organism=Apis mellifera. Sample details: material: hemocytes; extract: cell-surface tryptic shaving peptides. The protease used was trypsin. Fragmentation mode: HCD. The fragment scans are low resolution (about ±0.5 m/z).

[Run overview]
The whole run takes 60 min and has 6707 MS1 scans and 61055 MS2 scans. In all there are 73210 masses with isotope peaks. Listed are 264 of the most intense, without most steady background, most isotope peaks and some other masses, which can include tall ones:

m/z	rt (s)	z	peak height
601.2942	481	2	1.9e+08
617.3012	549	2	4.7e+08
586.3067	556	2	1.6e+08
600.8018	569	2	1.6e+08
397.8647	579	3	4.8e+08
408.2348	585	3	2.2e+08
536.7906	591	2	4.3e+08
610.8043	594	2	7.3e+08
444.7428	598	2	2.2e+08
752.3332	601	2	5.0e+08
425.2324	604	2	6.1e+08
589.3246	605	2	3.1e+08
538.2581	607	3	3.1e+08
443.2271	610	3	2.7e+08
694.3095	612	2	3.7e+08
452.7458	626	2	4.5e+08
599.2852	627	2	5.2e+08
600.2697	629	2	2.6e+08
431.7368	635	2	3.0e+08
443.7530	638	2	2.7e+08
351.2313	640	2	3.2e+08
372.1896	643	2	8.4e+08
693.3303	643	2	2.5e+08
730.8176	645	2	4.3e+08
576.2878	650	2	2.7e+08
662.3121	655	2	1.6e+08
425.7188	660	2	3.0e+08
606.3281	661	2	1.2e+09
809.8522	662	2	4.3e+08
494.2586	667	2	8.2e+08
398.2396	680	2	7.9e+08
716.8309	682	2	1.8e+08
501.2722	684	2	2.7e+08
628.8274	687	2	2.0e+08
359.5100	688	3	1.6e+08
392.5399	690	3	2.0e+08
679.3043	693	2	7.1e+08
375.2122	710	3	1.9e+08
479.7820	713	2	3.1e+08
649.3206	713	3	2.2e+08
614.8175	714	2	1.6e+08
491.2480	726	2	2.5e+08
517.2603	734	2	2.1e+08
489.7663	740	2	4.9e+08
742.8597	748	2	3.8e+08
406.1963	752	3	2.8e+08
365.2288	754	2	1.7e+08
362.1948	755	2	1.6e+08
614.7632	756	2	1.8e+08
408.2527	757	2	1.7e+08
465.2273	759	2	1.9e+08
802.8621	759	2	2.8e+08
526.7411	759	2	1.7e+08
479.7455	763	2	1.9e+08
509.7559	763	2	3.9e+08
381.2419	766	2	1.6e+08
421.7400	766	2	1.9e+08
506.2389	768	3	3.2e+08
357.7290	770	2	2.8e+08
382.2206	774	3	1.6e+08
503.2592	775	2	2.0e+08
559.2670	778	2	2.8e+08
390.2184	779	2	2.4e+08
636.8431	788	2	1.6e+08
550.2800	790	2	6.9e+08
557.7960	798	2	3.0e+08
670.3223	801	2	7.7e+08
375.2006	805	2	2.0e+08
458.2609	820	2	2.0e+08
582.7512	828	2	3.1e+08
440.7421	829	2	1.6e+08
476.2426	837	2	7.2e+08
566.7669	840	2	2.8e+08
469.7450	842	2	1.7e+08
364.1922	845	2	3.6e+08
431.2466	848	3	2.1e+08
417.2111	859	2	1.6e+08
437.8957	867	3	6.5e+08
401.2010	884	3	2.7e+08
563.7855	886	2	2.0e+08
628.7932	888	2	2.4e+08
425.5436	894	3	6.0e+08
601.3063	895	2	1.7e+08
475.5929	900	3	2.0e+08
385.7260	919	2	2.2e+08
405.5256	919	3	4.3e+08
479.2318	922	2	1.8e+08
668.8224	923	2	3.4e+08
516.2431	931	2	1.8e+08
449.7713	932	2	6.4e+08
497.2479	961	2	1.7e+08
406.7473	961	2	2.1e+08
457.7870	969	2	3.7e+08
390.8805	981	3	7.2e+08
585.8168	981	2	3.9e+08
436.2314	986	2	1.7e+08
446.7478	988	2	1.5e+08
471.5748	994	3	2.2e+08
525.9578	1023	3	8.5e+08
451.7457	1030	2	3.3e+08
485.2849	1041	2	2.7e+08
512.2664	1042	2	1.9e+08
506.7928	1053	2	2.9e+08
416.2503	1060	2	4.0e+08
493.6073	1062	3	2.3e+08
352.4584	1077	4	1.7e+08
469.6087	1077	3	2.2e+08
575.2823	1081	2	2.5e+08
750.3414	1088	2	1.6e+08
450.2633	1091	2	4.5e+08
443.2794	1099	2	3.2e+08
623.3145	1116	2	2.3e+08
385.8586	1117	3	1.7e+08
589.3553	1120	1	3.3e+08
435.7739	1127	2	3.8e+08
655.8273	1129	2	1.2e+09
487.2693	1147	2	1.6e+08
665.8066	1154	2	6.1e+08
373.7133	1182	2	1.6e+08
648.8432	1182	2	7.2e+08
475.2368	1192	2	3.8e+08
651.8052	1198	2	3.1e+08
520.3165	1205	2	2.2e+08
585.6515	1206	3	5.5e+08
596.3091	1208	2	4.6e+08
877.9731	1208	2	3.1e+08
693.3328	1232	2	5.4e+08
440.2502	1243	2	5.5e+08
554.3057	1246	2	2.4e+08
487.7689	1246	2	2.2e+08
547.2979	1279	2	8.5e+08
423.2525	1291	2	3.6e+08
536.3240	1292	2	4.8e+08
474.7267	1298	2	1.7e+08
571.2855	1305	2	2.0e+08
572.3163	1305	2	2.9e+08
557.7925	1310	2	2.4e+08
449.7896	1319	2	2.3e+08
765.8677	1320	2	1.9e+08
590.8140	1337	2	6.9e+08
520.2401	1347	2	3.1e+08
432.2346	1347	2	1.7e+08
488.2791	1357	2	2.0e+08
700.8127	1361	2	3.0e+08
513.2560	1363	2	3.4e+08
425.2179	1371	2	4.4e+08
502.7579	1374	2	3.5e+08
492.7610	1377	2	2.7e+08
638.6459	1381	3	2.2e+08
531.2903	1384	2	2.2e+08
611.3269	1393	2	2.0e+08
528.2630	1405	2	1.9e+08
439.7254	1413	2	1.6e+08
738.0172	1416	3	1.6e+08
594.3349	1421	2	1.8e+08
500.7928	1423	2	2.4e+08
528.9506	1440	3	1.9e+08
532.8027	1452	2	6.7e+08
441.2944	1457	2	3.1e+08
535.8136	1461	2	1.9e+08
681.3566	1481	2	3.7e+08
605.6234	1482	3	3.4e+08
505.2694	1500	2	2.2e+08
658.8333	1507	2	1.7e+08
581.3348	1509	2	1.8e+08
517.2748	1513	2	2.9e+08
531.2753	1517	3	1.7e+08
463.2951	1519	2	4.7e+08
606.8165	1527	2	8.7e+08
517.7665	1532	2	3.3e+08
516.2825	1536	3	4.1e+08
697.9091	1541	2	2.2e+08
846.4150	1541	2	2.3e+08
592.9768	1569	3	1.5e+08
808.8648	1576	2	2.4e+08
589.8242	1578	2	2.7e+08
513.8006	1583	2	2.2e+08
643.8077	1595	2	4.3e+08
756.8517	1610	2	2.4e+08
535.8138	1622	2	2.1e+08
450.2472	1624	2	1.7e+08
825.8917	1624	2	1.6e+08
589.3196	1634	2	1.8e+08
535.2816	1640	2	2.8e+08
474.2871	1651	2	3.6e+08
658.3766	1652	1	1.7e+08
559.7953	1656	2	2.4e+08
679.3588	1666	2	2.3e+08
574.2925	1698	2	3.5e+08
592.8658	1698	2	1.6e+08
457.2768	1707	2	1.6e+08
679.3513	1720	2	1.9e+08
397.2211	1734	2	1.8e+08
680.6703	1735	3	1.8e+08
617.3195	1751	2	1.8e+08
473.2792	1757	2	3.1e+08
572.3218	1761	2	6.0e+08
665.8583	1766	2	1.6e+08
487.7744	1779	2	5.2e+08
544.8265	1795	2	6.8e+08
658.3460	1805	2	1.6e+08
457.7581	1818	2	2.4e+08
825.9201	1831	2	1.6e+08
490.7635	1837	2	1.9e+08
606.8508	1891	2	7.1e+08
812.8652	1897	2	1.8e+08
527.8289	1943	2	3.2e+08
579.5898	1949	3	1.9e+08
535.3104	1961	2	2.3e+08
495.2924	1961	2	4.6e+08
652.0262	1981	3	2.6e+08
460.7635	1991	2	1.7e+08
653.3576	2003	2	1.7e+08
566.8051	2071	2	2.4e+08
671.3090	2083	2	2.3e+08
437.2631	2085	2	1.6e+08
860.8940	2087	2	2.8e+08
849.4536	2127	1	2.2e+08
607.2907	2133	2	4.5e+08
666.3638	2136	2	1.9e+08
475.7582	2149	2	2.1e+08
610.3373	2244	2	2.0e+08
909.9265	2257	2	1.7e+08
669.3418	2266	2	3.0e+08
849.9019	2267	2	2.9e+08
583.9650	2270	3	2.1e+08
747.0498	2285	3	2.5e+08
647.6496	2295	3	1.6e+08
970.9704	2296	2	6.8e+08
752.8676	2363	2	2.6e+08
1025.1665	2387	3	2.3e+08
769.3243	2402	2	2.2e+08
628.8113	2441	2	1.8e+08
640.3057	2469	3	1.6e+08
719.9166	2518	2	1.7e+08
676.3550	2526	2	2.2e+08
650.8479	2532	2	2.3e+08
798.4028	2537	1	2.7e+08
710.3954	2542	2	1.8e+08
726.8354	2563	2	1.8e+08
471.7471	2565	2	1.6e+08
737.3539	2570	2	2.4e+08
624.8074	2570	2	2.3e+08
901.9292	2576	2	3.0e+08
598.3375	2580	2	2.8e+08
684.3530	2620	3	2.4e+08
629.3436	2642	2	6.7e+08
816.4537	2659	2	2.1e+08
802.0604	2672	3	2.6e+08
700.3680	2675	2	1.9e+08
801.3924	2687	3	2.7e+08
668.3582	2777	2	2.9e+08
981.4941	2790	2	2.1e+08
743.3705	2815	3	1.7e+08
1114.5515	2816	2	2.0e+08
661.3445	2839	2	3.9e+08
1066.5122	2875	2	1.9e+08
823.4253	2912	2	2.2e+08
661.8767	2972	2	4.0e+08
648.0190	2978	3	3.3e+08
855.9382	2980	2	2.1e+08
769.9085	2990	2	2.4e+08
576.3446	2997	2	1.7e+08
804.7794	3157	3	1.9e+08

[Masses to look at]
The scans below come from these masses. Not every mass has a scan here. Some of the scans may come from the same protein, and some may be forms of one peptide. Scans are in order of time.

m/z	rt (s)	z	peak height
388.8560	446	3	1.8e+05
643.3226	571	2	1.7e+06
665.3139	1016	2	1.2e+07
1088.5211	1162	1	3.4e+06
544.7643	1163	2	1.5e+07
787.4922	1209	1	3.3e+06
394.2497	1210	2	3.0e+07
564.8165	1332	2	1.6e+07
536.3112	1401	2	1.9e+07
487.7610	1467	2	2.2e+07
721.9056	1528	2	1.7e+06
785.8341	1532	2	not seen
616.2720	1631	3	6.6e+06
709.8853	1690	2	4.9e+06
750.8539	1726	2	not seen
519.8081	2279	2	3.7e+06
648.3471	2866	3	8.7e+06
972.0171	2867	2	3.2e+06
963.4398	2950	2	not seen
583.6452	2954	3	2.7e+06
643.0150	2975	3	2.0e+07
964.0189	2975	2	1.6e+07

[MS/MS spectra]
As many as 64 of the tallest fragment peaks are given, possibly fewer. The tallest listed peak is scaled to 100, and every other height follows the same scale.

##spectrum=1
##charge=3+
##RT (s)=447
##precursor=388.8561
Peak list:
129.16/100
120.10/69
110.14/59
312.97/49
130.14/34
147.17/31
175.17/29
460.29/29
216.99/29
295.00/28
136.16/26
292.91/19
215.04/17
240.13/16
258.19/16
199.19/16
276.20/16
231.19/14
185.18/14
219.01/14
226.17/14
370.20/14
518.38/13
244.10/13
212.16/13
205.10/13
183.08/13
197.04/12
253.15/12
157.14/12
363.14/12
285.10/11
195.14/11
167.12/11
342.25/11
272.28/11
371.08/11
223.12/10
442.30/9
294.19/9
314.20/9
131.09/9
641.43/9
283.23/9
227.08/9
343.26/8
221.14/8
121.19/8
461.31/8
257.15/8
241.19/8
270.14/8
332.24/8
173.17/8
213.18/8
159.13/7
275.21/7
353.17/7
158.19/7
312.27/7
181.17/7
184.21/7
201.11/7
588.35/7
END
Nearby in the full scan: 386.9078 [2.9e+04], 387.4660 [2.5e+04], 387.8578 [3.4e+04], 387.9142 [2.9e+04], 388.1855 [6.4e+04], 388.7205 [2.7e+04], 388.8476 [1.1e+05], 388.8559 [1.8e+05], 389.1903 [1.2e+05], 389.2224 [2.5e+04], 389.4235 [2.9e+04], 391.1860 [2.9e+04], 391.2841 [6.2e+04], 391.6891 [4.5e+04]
Candidate: EQFGDKPSEK 99%
From: DNA-directed RNA polymerases I, II, and III subunit RPABC1 (413110, A0A7M7R8L4)
Fragment ions:
- imm F, 120.10
- y1-H2O, 129.16
- y1, 147.17
- b2-H2O, 240.13
- b2, 258.19
- y2, 276.20
- y5^2, 295.00
- b6^2, 353.17
- y3, 363.14
- y4-H2O, 442.30
- y4, 460.29
- y4+i, 461.31
- y9^2, 518.38
- y5, 588.35

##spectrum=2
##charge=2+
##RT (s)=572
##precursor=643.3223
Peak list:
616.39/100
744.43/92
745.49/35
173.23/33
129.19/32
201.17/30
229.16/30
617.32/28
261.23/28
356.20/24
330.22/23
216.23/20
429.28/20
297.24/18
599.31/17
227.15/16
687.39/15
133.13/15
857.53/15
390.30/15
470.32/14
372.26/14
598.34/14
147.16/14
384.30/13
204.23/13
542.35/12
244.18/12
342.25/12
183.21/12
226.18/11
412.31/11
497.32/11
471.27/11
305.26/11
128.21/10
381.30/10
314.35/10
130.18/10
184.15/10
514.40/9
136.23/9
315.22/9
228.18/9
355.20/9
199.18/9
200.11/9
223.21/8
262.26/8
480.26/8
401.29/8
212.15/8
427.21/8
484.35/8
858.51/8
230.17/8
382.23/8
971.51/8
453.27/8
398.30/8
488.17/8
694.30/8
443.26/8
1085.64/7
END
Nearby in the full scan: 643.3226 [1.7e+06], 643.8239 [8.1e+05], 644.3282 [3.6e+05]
Candidate: VTNNIGAPEENK 99%
From: Carboxypeptidase D isoform X1 (LOC724816, A0A7M7L386)
Fragment ions:
- y1-H2O, 129.19
- y1, 147.16
- a2, 173.23
- b2-H2O, 183.21
- b2, 201.17
- y2-NH3, 244.18
- y2, 261.23
- b3-H2O, 297.24
- b3, 315.22
- y3-H2O, 372.26
- y3, 390.30
- a4, 401.29
- b4-NH3, 412.31
- b4, 429.28
- a5, 514.40
- b5, 542.35
- y5-H2O, 598.34
- b6 or y5-NH3, 599.31
- y5, 616.39
- y5+i, 617.32
- y6, 687.39
- y7, 744.43
- y7+i, 745.49
- y8, 857.53
- y8+i, 858.51
- y9, 971.51
- y10, 1085.64

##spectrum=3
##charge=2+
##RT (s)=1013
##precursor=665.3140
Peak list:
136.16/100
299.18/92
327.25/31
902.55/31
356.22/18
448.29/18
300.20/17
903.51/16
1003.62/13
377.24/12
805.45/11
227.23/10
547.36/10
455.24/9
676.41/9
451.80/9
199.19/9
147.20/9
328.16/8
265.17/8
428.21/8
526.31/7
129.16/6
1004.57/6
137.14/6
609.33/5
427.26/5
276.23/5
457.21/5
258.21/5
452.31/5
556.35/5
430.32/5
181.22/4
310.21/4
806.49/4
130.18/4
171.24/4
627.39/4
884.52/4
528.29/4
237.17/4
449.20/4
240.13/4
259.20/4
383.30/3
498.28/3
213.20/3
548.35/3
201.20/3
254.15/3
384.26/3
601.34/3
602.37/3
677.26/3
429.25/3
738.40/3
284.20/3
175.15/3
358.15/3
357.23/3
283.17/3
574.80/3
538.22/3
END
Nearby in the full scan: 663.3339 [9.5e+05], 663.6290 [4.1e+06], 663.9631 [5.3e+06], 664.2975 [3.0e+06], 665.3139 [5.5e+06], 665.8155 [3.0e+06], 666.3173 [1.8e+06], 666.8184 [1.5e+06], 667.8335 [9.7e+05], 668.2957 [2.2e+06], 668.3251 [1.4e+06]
Candidate: YYTPEEVATEK 99%
From: Proteasome subunit alpha type (LOC410095, A0A7M7GYD0)
Fragment ions:
- y1-H2O, 129.16
- y1, 147.20
- y2-H2O, 258.21
- y5-H2O^2, 265.17
- y2, 276.23
- a2, 299.18
- b2, 327.25
- y3, 377.24
- b3, 428.21
- b3+i, 429.25
- y4-H2O, 430.32
- y4, 448.29
- y4+i, 449.20
- y8^2, 451.80
- y5, 547.36
- y5+i, 548.35
- y6, 676.41
- y6+i, 677.26
- y7, 805.45
- y7+i, 806.49
- y8-H2O, 884.52
- y8, 902.55
- y8+i, 903.51
- y9, 1003.62
- y9+i, 1004.57

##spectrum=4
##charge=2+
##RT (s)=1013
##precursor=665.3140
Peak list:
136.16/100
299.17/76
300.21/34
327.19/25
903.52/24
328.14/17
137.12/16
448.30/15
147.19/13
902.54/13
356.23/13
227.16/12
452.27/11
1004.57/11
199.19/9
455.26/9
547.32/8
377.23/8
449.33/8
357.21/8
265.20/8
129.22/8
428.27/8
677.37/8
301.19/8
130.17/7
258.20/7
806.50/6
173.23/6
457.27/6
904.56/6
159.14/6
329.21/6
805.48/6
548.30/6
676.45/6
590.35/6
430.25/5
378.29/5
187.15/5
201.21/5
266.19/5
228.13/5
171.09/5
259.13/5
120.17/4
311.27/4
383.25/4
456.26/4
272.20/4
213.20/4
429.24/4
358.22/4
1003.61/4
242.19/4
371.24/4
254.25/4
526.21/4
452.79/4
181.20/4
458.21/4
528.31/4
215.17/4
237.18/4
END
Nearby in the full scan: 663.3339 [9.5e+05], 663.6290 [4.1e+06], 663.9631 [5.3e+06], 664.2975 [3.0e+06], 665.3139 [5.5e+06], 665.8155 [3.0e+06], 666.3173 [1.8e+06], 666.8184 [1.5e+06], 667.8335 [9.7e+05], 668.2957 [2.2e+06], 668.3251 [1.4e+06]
Same precursor as scan 3 and at about the same time. Shared peaks include that scan's y1, y3, y4, y5, y6, y7, y8 and y9.
Candidate: YYTPEEVATEK 99%
From: Proteasome subunit alpha type (LOC410095, A0A7M7GYD0)
Fragment ions:
- y1-H2O, 129.22
- y1, 147.19
- y2-H2O, 258.20
- y5-H2O^2, 265.20
- a2, 299.17
- b2, 327.19
- y3, 377.23
- b3, 428.27
- y4-H2O, 430.25
- y4, 448.30
- y5, 547.32
- y6, 676.45
- y7, 805.48
- y8, 902.54
- y9, 1003.61

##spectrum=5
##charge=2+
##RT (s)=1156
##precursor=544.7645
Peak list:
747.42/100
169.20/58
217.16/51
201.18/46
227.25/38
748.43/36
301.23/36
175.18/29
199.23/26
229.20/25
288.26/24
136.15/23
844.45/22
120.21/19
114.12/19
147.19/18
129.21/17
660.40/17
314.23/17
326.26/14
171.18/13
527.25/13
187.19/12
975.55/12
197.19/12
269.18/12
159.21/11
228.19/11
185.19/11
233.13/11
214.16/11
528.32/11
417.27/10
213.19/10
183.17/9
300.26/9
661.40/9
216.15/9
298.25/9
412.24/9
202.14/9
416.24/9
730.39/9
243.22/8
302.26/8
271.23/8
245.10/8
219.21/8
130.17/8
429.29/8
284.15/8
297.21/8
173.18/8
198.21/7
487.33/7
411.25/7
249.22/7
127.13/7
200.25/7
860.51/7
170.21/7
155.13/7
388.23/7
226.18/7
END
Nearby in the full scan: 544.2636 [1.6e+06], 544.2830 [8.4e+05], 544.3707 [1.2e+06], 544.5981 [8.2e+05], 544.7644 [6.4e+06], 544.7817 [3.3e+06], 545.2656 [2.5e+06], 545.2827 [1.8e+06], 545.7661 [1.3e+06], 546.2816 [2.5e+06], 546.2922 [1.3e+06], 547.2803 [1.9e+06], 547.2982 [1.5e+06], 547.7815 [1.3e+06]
Candidate: [Acetyl]-ADISNEELR 99%
From: Upstream activation factor subunit spp27 (408520, A0A7M7R4L6)
Fragment ions:
- b1, 114.12
- y1, 175.18
- a2, 201.18
- b2, 229.20
- y2-NH3, 271.23
- y2, 288.26
- a3, 314.23
- b4-H2O, 411.25
- y3, 417.27
- b4, 429.29
- y5, 660.40
- y5+i, 661.40
- y6-NH3, 730.39
- y6, 747.42
- y6+i, 748.43
- y7, 860.51
- y8, 975.55

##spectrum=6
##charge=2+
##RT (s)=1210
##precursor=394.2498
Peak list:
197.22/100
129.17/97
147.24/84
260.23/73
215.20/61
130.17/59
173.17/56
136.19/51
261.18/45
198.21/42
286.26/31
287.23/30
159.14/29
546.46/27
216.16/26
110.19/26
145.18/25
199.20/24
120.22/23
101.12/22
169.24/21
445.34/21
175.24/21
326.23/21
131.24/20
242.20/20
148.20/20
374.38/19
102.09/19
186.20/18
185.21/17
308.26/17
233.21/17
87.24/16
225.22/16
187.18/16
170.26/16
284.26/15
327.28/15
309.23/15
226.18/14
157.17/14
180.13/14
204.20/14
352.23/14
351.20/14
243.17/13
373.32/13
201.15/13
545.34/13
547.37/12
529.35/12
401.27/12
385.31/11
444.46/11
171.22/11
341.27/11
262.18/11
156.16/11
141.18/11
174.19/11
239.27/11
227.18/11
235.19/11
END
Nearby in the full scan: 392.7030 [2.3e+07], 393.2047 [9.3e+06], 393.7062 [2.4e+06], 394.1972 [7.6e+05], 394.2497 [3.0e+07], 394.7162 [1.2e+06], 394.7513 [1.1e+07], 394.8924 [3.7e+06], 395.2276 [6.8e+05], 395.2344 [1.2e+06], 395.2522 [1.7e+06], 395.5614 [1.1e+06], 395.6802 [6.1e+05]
Candidate: EITAILK 95%
From: Upstream activation factor subunit spp27 (408520, A0A7M7R4L6)
Fragment ions:
- y1-H2O, 129.17
- y1, 147.24
- a2, 215.20
- b2-H2O, 225.22
- y2-H2O, 242.20
- y2, 260.23
- b3-H2O, 326.23
- y3, 373.32
- prec-H2O^2, 385.31
- y4, 444.46
- y5, 545.34

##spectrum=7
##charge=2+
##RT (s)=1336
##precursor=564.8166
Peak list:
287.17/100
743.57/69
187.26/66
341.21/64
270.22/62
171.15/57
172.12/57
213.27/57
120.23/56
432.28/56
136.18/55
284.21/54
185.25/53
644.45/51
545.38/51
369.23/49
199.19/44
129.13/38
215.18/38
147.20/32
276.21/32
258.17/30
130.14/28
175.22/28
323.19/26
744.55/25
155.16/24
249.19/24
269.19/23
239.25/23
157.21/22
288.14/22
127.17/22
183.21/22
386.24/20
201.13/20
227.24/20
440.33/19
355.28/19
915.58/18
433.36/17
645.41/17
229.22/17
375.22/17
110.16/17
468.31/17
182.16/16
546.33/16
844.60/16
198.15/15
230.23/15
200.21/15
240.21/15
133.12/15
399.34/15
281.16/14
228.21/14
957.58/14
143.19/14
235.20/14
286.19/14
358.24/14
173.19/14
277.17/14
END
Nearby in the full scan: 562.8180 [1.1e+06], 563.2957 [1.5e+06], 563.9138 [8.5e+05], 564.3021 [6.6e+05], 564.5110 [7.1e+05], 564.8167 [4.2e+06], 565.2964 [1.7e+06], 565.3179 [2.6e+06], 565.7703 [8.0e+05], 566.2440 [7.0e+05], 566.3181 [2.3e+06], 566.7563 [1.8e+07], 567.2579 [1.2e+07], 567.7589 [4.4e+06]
Candidate: GNDVVVLGVEK 99%
From: Proteasome subunit alpha type (LOC410095, A0A7M7GYD0)
Fragment ions:
- y1-H2O, 129.13
- y1, 147.20
- b2-NH3, 155.16
- y2-H2O, 258.17
- b3-H2O, 269.19
- b3-NH3, 270.22
- y2, 276.21
- b3, 287.17
- a4 or y3-NH3, 358.24
- b4-NH3, 369.23
- y3, 375.22
- b4, 386.24
- y4, 432.28
- y4+i, 433.36
- b5-NH3, 468.31
- y5, 545.38
- y5+i, 546.33
- y6, 644.45
- y6+i, 645.41
- y7, 743.57
- y7+i, 744.55
- y9, 957.58

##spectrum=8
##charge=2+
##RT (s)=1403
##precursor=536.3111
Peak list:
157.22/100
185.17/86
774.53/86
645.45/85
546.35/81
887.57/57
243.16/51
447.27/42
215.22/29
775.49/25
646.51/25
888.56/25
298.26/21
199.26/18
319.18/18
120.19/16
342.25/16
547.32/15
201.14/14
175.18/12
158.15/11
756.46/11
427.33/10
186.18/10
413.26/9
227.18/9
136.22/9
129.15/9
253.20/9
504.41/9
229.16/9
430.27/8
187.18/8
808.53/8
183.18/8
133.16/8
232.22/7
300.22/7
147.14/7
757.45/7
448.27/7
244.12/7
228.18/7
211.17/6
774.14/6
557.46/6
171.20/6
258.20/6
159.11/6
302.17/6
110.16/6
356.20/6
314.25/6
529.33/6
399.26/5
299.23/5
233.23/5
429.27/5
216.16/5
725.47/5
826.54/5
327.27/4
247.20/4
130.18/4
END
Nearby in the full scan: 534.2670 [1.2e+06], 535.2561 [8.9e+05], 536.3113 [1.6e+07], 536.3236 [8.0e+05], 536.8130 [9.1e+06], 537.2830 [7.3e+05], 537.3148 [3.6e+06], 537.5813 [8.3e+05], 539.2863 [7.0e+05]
Candidate: ALLEVVQSGR 99%
From: Proteasome subunit alpha type (LOC410095, A0A7M7GYD0)
Fragment ions:
- a2, 157.22
- y1, 175.18
- b2, 185.17
- y2-NH3, 215.22
- y2, 232.22
- b3, 298.26
- y3-NH3, 302.17
- y3, 319.18
- a4, 399.26
- b4, 427.33
- y4-H2O, 429.27
- y4-NH3, 430.27
- y4, 447.27
- y4+i, 448.27
- y5-NH3, 529.33
- y5, 546.35
- y5+i, 547.32
- y6, 645.45
- y6+i, 646.51
- a7, 725.47
- y7-H2O, 756.46
- y7, 774.53
- y7+i, 775.49
- y8, 887.57
- y8+i, 888.56

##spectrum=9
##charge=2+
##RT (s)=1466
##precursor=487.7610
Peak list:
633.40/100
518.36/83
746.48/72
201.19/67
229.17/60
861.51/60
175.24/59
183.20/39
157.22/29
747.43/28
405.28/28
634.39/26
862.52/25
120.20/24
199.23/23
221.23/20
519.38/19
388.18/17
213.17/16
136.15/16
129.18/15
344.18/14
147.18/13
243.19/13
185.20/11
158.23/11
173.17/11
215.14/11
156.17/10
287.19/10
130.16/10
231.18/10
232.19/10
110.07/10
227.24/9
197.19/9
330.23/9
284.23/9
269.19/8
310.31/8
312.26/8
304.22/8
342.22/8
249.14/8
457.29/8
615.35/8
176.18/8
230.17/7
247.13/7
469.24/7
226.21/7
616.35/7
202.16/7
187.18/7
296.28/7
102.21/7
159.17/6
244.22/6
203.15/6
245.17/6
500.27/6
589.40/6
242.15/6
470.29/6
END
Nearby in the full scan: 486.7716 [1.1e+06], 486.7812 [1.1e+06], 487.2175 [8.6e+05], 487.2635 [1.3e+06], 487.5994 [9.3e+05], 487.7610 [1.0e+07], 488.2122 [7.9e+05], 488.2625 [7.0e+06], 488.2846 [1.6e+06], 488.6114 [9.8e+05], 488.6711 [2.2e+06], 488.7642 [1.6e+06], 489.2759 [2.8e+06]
Candidate: LDIDLTER 99%
From: Upstream activation factor subunit spp27 (408520, A0A7M7R4L6)
Fragment ions:
- y1-H2O, 157.22
- y1, 175.24
- a2, 201.19
- b2, 229.17
- y2-NH3, 287.19
- y2, 304.22
- b3, 342.22
- y3, 405.28
- b4, 457.29
- y4-H2O, 500.27
- y4, 518.36
- y4+i, 519.38
- y5-H2O, 615.35
- y5, 633.40
- y5+i, 634.39
- y6, 746.48
- y6+i, 747.43
- y7, 861.51
- y7+i, 862.52

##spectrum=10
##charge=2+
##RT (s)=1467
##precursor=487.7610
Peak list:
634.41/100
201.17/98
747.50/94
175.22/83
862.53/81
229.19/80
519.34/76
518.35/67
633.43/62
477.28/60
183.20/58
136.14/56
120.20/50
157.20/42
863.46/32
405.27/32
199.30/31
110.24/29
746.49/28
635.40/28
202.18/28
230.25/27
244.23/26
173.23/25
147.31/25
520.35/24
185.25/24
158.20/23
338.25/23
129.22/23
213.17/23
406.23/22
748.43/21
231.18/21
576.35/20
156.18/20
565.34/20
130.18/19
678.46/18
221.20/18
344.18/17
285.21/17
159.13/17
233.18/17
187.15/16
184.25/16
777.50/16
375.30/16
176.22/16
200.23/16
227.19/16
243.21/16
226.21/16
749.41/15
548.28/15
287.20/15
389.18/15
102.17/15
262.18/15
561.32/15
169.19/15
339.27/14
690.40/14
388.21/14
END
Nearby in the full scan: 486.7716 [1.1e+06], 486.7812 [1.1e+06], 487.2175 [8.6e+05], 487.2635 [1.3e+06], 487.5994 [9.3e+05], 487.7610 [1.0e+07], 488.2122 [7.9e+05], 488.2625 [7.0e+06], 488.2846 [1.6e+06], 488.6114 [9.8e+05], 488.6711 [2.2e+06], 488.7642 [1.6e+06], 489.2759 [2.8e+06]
Same precursor as scan 9 and at about the same time. Shared peaks include scan 9's b2, y1, y3, y4, y5 and y6.
Candidate: LDIDLTER 99%
From: Upstream activation factor subunit spp27 (408520, A0A7M7R4L6)
Fragment ions:
- y1-H2O, 157.20
- y1, 175.22
- a2, 201.17
- b2, 229.19
- y2-NH3, 287.20
- y3-NH3, 388.21
- y3, 405.27
- y4, 518.35
- y5, 633.43
- y6, 746.49

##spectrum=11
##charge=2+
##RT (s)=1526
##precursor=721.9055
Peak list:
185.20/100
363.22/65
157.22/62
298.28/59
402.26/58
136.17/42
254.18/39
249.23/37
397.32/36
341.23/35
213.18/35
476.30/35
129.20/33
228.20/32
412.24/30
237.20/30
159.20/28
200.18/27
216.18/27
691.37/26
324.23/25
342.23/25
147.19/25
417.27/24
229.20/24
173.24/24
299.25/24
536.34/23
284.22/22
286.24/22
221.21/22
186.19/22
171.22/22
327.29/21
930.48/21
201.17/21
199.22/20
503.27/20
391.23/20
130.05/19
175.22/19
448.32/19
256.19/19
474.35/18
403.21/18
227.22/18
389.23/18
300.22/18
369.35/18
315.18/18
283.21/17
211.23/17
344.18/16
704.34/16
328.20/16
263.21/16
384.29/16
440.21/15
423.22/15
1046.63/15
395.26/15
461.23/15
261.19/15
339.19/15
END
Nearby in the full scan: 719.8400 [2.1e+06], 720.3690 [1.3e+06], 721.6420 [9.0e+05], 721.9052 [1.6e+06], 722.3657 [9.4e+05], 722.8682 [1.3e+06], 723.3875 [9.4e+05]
Candidate: AIIVVQQGMTPSAK 99%
From: DNA-directed RNA polymerases I, II, and III subunit RPABC1 (413110, A0A7M7R8L4)
Fragment ions:
- y1-H2O, 129.20
- y1, 147.19
- a2, 157.22
- b2, 185.20
- y2-H2O, 200.18
- b3, 298.28
- a4, 369.35
- y4-H2O, 384.29
- b4, 397.32
- y4, 402.26
- y4+i, 403.21
- y9^2, 474.35
- y5, 503.27
- y7, 691.37
- y9-NH3, 930.48
- y10, 1046.63

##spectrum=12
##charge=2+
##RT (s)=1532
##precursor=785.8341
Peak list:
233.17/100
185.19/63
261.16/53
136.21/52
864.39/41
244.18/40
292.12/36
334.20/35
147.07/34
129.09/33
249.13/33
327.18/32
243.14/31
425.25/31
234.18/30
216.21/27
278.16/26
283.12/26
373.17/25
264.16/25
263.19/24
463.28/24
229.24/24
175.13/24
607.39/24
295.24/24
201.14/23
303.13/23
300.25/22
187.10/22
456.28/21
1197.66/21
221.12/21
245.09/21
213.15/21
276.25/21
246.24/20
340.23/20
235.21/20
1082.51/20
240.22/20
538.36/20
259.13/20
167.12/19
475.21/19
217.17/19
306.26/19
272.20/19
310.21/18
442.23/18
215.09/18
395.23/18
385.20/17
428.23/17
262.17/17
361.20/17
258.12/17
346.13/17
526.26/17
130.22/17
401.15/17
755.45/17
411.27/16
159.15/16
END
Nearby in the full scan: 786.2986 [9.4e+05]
Candidate: EMLDSMSGLSDEEK 99%
From: Uncharacterized protein LOC725426 isoform X1 (LOC725426, A0A7M7G821)
Fragment ions:
- y1-H2O, 129.09
- y1, 147.07
- a2, 233.17
- b2-H2O, 243.14
- y2-H2O, 258.12
- y2-NH3, 259.13
- b2, 261.16
- y2, 276.25
- a3, 346.13
- y5, 607.39
- y8, 864.39
- y10, 1082.51
- y11, 1197.66

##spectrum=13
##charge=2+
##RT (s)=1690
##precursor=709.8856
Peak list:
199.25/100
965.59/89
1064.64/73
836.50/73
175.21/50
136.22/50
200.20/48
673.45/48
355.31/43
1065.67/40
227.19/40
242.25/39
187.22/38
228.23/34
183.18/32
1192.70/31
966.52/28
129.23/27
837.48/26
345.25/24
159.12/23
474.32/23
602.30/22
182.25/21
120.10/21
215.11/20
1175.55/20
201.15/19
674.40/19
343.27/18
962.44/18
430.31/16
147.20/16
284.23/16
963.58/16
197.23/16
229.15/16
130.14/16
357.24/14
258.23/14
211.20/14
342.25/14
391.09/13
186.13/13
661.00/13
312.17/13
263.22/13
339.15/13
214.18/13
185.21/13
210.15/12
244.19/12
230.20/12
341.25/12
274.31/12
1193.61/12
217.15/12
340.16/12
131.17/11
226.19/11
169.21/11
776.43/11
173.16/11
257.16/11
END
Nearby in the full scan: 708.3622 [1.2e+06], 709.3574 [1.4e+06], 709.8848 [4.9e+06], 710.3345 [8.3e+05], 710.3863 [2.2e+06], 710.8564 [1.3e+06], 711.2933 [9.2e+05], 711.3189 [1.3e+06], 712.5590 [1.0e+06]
Candidate: LLQVEYAQEAVR 99%
From: Proteasome subunit alpha type (LOC410095, A0A7M7GYD0)
Fragment ions:
- imm Y, 136.22
- y1, 175.21
- a2, 199.25
- b2, 227.19
- y2, 274.31
- y3, 345.25
- b3, 355.31
- y4, 474.32
- y5, 602.30
- y6, 673.45
- y6+i, 674.40
- y7, 836.50
- y7+i, 837.48
- y8, 965.59
- y8+i, 966.52
- y9, 1064.64
- y9+i, 1065.67
- y10, 1192.70
- y10+i, 1193.61

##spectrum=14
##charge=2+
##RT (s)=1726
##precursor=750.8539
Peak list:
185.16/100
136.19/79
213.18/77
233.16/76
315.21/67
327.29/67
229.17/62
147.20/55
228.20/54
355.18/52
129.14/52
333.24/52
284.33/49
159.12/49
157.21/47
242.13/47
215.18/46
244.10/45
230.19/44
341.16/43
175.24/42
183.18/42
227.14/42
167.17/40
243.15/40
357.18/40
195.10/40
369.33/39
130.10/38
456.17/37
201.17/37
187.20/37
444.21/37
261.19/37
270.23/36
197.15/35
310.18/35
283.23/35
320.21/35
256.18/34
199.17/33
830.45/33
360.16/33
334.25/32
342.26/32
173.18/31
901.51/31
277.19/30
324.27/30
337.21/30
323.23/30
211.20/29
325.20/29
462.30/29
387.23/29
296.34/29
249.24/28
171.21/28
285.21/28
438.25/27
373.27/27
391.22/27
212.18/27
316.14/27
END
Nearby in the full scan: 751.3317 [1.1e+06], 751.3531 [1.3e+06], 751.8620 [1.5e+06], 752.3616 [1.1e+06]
Candidate: QTEPSGIYYEWK 99%
From: Proteasome subunit alpha type (LOC410095, A0A7M7GYD0)
Fragment ions:
- y1-H2O, 129.14
- imm Y, 136.19
- y1, 147.20
- imm W, 159.12
- y2-H2O, 315.21
- y2, 333.24
- b3-H2O, 341.16
- b4-H2O, 438.25
- b4, 456.17
- y3, 462.30
- y6, 901.51

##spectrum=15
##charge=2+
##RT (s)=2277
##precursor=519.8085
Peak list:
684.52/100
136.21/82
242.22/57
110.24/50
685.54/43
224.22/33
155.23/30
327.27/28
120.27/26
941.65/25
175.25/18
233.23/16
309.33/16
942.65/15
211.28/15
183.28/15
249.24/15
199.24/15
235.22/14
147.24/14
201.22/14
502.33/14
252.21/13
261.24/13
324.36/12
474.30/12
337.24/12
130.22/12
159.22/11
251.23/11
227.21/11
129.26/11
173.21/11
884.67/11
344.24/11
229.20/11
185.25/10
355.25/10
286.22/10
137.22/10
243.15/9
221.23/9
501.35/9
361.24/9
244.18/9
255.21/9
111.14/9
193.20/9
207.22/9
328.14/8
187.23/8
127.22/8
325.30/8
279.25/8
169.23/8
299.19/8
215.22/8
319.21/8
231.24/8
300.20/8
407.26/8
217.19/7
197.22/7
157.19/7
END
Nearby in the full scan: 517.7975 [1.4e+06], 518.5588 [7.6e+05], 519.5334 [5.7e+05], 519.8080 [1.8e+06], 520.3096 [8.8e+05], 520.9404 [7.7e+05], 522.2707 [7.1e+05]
Candidate: PGSIPIIWR 99%
From: Carboxypeptidase D isoform X1 (LOC724816, A0A7M7L386)
Fragment ions:
- a2, 127.22
- b2, 155.23
- y1-H2O, 157.19
- imm W, 159.22
- y1, 175.25
- b3-H2O, 224.22
- b3, 242.22
- a4, 327.27
- b4-H2O, 337.24
- y2-NH3, 344.24
- b4, 355.25
- y2, 361.24
- y3, 474.30
- y5, 684.52
- y5+i, 685.54
- y7, 884.67
- y8, 941.65
- y8+i, 942.65

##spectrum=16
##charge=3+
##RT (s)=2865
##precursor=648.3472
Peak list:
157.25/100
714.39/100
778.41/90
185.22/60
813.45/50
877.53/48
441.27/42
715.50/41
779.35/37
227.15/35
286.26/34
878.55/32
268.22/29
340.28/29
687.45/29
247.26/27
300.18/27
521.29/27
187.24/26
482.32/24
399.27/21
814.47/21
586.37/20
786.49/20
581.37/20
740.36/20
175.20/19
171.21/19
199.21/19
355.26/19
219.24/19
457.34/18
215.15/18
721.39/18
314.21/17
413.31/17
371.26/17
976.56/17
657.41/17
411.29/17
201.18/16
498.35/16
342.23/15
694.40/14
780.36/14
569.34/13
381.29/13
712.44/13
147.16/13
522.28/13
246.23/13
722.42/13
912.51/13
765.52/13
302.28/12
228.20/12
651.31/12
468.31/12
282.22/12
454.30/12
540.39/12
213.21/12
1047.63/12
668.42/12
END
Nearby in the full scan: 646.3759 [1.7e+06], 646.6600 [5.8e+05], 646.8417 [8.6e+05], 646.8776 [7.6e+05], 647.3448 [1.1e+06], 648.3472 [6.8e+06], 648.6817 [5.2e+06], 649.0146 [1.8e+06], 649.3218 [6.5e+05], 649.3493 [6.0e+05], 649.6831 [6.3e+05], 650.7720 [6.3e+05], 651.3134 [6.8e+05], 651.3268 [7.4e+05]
Candidate: AITLSPELAAVVGAEQM[Oxidation]AR 99%
From: Upstream activation factor subunit spp27 (408520, A0A7M7R4L6)
Fragment ions:
- a2 or y1-H2O, 157.25
- y1, 175.20
- b2, 185.22
- y2, 246.23
- b3-H2O, 268.22
- b3, 286.26
- b4-H2O, 381.29
- b4, 399.27
- b5-H2O, 468.31
- y4, 521.29
- b7-H2O, 694.40
- b7, 712.44
- y6, 721.39
- y7, 778.41
- y7+i, 779.35
- y8, 877.53
- y8+i, 878.55
- y9, 976.56
- y10, 1047.63

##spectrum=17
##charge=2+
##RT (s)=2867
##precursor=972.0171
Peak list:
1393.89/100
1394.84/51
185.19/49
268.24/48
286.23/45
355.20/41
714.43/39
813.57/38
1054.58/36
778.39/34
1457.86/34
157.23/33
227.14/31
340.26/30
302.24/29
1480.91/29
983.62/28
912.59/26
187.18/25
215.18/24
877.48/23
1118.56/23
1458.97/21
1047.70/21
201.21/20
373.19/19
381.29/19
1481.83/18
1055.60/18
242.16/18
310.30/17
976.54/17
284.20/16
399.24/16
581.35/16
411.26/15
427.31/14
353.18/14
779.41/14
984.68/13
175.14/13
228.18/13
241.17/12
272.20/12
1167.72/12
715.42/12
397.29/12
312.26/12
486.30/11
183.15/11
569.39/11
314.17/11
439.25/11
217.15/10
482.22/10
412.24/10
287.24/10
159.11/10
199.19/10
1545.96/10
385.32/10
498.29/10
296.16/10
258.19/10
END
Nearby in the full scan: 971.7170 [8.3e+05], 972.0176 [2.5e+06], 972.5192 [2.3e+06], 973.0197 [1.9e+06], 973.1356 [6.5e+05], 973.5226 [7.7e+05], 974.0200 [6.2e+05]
The same neutral mass as scan 16, at another charge and at about the same time. The peaks in common include that scan's b2, b3, b4, y1, y7, y8, y9 and y10.
Candidate: AITLSPELAAVVGAEQM[Oxidation]AR 99%
From: Upstream activation factor subunit spp27 (408520, A0A7M7R4L6)
Fragment ions:
- a2, 157.23
- y1, 175.14
- b2, 185.19
- a3, 258.19
- b3-H2O, 268.24
- b3, 286.23
- b4-H2O, 381.29
- b4, 399.24
- b5, 486.30
- y7, 778.39
- y7+i, 779.41
- y8, 877.48
- y9, 976.54
- y10, 1047.70
- y11, 1118.56
- y14, 1457.86
- y14+i, 1458.97

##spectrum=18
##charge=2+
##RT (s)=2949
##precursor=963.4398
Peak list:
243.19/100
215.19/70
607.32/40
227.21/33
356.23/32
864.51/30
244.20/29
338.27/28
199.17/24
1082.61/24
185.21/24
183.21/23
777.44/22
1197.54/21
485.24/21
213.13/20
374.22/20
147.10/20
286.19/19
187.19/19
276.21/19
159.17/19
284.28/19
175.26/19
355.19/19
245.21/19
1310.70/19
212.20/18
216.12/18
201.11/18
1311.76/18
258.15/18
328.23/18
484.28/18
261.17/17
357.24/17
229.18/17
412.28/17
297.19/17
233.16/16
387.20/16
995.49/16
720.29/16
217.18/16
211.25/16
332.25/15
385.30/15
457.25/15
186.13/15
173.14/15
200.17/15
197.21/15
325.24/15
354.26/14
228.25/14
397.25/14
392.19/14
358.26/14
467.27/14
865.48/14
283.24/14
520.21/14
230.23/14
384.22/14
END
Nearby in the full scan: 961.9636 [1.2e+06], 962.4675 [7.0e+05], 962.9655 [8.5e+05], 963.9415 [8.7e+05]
Compared with scan 12, the neutral mass is about 355.21 Da heavier. Shared peaks include scan 12's y1, y2, y5, y8, y10 and y11.
Candidate: ELLEMLDSMSGLSDEEK 99%
From: Uncharacterized protein LOC725426 isoform X1 (LOC725426, A0A7M7G821)
Fragment ions:
- y1, 147.10
- a2, 215.19
- b2, 243.19
- y2-H2O, 258.15
- y2, 276.21
- a3, 328.23
- b3-H2O, 338.27
- b3, 356.23
- y3-H2O, 387.20
- a4, 457.25
- b4-H2O, 467.27
- b4, 485.24
- y4, 520.21
- y5, 607.32
- y6, 720.29
- y7, 777.44
- y8, 864.51
- y8+i, 865.48
- y9, 995.49
- y10, 1082.61
- y11, 1197.54
- y12, 1310.70
- y12+i, 1311.76

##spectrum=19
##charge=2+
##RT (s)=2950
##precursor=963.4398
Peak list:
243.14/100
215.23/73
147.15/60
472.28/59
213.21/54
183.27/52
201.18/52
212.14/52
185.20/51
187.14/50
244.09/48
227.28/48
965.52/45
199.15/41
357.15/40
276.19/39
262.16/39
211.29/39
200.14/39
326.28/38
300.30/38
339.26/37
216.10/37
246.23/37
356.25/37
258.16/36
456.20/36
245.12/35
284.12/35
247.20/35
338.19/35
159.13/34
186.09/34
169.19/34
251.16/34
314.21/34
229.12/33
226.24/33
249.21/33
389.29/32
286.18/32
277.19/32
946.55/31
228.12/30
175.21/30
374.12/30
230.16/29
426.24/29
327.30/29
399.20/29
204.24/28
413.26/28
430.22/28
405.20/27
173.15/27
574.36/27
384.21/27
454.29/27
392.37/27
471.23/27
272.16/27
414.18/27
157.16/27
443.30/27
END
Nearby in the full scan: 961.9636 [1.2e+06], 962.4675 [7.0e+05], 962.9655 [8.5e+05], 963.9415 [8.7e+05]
Same precursor as scan 18 and at about the same time. Recurring here: scan 18's b2, b3, y1 and y2.
Candidate: ELLEMLDSMSGLSDEEK 90%
From: Uncharacterized protein LOC725426 isoform X1 (LOC725426, A0A7M7G821)
Fragment ions:
- y1, 147.15
- a2, 215.23
- b2, 243.14
- y2, 276.19
- b3-H2O, 338.19
- b3, 356.25
- y3, 405.20

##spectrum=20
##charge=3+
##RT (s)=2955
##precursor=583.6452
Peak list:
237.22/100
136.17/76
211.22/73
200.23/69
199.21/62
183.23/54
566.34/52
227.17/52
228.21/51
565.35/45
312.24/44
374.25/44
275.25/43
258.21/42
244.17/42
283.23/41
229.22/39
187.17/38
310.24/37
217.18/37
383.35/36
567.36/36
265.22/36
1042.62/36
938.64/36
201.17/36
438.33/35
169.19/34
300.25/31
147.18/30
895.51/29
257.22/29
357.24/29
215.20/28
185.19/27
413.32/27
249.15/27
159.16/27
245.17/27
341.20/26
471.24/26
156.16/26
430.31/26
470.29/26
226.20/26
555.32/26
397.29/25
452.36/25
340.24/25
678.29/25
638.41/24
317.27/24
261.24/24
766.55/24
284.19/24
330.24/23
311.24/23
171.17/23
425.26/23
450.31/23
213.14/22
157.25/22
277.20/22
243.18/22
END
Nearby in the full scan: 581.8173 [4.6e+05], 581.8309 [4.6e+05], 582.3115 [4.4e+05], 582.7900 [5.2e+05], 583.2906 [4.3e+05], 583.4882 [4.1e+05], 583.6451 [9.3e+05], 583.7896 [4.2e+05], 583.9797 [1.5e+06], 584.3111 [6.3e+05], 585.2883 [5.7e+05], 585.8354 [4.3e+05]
Candidate: ESLITYFEQAHIGIK 99%
From: Carboxypeptidase D isoform X1 (LOC724816, A0A7M7L386)
Fragment ions:
- imm Y, 136.17
- y1, 147.18
- y3^2, 159.16
- b2, 217.18
- y2-NH3, 243.18
- b3-H2O, 312.24
- y3, 317.27
- b3, 330.24
- y4-NH3, 413.32
- b4-H2O, 425.26
- y4, 430.31
- y6, 638.41
- y7, 766.55
- y8, 895.51
- y9, 1042.62

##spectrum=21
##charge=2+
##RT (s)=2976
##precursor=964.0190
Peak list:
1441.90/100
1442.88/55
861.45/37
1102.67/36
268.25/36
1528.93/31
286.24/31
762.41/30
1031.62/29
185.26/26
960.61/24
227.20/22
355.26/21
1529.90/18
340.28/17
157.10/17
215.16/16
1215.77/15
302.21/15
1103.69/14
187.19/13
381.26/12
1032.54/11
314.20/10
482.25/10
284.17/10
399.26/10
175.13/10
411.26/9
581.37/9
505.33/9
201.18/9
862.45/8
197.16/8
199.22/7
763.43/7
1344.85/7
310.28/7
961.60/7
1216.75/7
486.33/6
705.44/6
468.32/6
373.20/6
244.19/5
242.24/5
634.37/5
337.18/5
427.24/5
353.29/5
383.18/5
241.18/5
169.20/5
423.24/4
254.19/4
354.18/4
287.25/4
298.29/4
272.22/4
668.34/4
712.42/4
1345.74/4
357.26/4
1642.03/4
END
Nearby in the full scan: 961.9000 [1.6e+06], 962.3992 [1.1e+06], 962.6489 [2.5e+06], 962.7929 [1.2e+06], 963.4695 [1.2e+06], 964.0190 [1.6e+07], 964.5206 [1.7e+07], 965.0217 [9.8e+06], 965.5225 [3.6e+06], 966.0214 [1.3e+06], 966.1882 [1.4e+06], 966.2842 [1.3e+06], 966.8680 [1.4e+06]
Against scan 17, the neutral mass is about 16.00 Da lighter. Recurring here: that scan's b2, b3, b4, b5 and y1. Moved by the same mass: scan 17's y7 to 762.41, y8 to 861.45, y9 to 960.61, y10 to 1031.62, y11 to 1102.67.
Candidate: AITLSPELAAVVGAEQMAR 99%
From: Upstream activation factor subunit spp27 (408520, A0A7M7R4L6)
Fragment ions:
- a2 or y1-H2O, 157.10
- y1, 175.13
- b2, 185.26
- b3-H2O, 268.25
- b3, 286.24
- b4-H2O, 381.26
- b4, 399.26
- b5-H2O, 468.32
- b5, 486.33
- y4, 505.33
- y5, 634.37
- y6, 705.44
- y7, 762.41
- y7+i, 763.43
- y8, 861.45
- y8+i, 862.45
- y9, 960.61
- y9+i, 961.60
- y10, 1031.62
- y10+i, 1032.54
- y11, 1102.67
- y11+i, 1103.69
- y12, 1215.77
- y12+i, 1216.75
- y13, 1344.85
- y13+i, 1345.74
- y14, 1441.90
- y14+i, 1442.88
- y15, 1528.93
- y15+i, 1529.90
- y16, 1642.03

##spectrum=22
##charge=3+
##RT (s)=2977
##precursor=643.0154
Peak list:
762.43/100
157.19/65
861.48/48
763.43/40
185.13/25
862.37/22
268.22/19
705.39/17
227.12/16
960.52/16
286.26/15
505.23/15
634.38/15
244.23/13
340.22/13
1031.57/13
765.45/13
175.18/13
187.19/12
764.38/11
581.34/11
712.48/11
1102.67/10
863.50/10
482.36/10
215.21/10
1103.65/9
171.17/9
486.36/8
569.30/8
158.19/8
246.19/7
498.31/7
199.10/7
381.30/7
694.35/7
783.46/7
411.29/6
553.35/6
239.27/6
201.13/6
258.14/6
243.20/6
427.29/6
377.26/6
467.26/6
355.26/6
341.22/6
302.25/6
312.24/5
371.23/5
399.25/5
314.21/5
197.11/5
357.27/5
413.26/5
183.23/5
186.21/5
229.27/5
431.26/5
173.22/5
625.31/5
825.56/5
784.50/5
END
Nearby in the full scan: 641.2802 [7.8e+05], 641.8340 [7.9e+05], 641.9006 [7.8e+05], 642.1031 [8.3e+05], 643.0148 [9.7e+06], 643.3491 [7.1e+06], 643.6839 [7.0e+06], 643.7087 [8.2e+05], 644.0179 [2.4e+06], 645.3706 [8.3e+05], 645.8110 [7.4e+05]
The same neutral mass as scan 21, in a different charge state and at about the same time. The peaks in common include that scan's y4, y5, y6, y7, y8, y9, y10 and y11.
Candidate: AITLSPELAAVVGAEQMAR 99%
From: Upstream activation factor subunit spp27 (408520, A0A7M7R4L6)
Fragment ions:
- a2 or y1-H2O, 157.19
- y1, 175.18
- b2, 185.13
- y2-NH3, 229.27
- y2, 246.19
- a3, 258.14
- b3-H2O, 268.22
- b3, 286.26
- y3, 377.26
- b4-H2O, 381.30
- b4, 399.25
- y8^2, 431.26
- b5, 486.36
- y4, 505.23
- y5, 634.38
- b7-H2O, 694.35
- y6, 705.39
- b7, 712.48
- y7, 762.43
- y7+i, 763.43
- b8, 825.56
- y8, 861.48
- y8+i, 862.37
- y9, 960.52
- y10, 1031.57
- y11, 1102.67
- y11+i, 1103.65

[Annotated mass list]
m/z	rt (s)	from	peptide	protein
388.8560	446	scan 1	EQFGDKPSEK	DNA-directed RNA polymerases I, II, and III subunit RPABC1 (A0A7M7R8L4)
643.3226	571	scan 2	VTNNIGAPEENK	Carboxypeptidase D isoform X1 (A0A7M7L386)
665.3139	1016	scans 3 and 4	YYTPEEVATEK	Proteasome subunit alpha type (A0A7M7GYD0)
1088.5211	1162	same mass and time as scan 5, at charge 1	[Acetyl]-ADISNEELR	Upstream activation factor subunit spp27 (A0A7M7R4L6)
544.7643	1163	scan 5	[Acetyl]-ADISNEELR	Upstream activation factor subunit spp27 (A0A7M7R4L6)
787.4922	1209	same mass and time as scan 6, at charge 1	EITAILK	Upstream activation factor subunit spp27 (A0A7M7R4L6)
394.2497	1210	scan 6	EITAILK	Upstream activation factor subunit spp27 (A0A7M7R4L6)
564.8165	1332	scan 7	GNDVVVLGVEK	Proteasome subunit alpha type (A0A7M7GYD0)
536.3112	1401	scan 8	ALLEVVQSGR	Proteasome subunit alpha type (A0A7M7GYD0)
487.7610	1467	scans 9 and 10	LDIDLTER	Upstream activation factor subunit spp27 (A0A7M7R4L6)
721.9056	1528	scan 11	AIIVVQQGMTPSAK	DNA-directed RNA polymerases I, II, and III subunit RPABC1 (A0A7M7R8L4)
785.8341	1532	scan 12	EMLDSMSGLSDEEK	Uncharacterized protein LOC725426 isoform X1 (A0A7M7G821)
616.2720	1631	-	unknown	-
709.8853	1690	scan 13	LLQVEYAQEAVR	Proteasome subunit alpha type (A0A7M7GYD0)
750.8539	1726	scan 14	QTEPSGIYYEWK	Proteasome subunit alpha type (A0A7M7GYD0)
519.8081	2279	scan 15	PGSIPIIWR	Carboxypeptidase D isoform X1 (A0A7M7L386)
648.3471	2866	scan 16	AITLSPELAAVVGAEQM[Oxidation]AR	Upstream activation factor subunit spp27 (A0A7M7R4L6)
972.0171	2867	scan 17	AITLSPELAAVVGAEQM[Oxidation]AR	Upstream activation factor subunit spp27 (A0A7M7R4L6)
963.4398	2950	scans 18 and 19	ELLEMLDSMSGLSDEEK	Uncharacterized protein LOC725426 isoform X1 (A0A7M7G821)
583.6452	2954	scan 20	ESLITYFEQAHIGIK	Carboxypeptidase D isoform X1 (A0A7M7L386)
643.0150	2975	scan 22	AITLSPELAAVVGAEQMAR	Upstream activation factor subunit spp27 (A0A7M7R4L6)
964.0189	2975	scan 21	AITLSPELAAVVGAEQMAR	Upstream activation factor subunit spp27 (A0A7M7R4L6)

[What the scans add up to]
- Scans 1 and 11: 2 peptides of DNA-directed RNA polymerases I, II, and III subunit RPABC1 (413110, A0A7M7R8L4). These scans cover residues 42-51 and 102-115 of its 210 residues.
- Scans 2, 15 and 20: 3 peptides of Carboxypeptidase D isoform X1 (LOC724816, A0A7M7L386). These scans cover residues 330-344, 900-911 and 1089-1097 of its 1673 residues.
- Scans 3, 4, 7, 8, 13 and 14: 5 peptides of Proteasome subunit alpha type (LOC410095, A0A7M7GYD0). These scans cover residues 18-29, 39-49, 148-159, 177-187 and 196-205 of its 249 residues.
- Scans 5, 6, 9, 10, 16, 17, 21 and 22: 4 peptides of Upstream activation factor subunit spp27 (408520, A0A7M7R4L6). These scans cover residues 2-10, 12-18, 38-45 and 188-206 of its 261 residues.
- Scans 12, 18 and 19: 2 peptides of Uncharacterized protein LOC725426 isoform X1 (LOC725426, A0A7M7G821). These scans cover residues 71-87 of its 161 residues.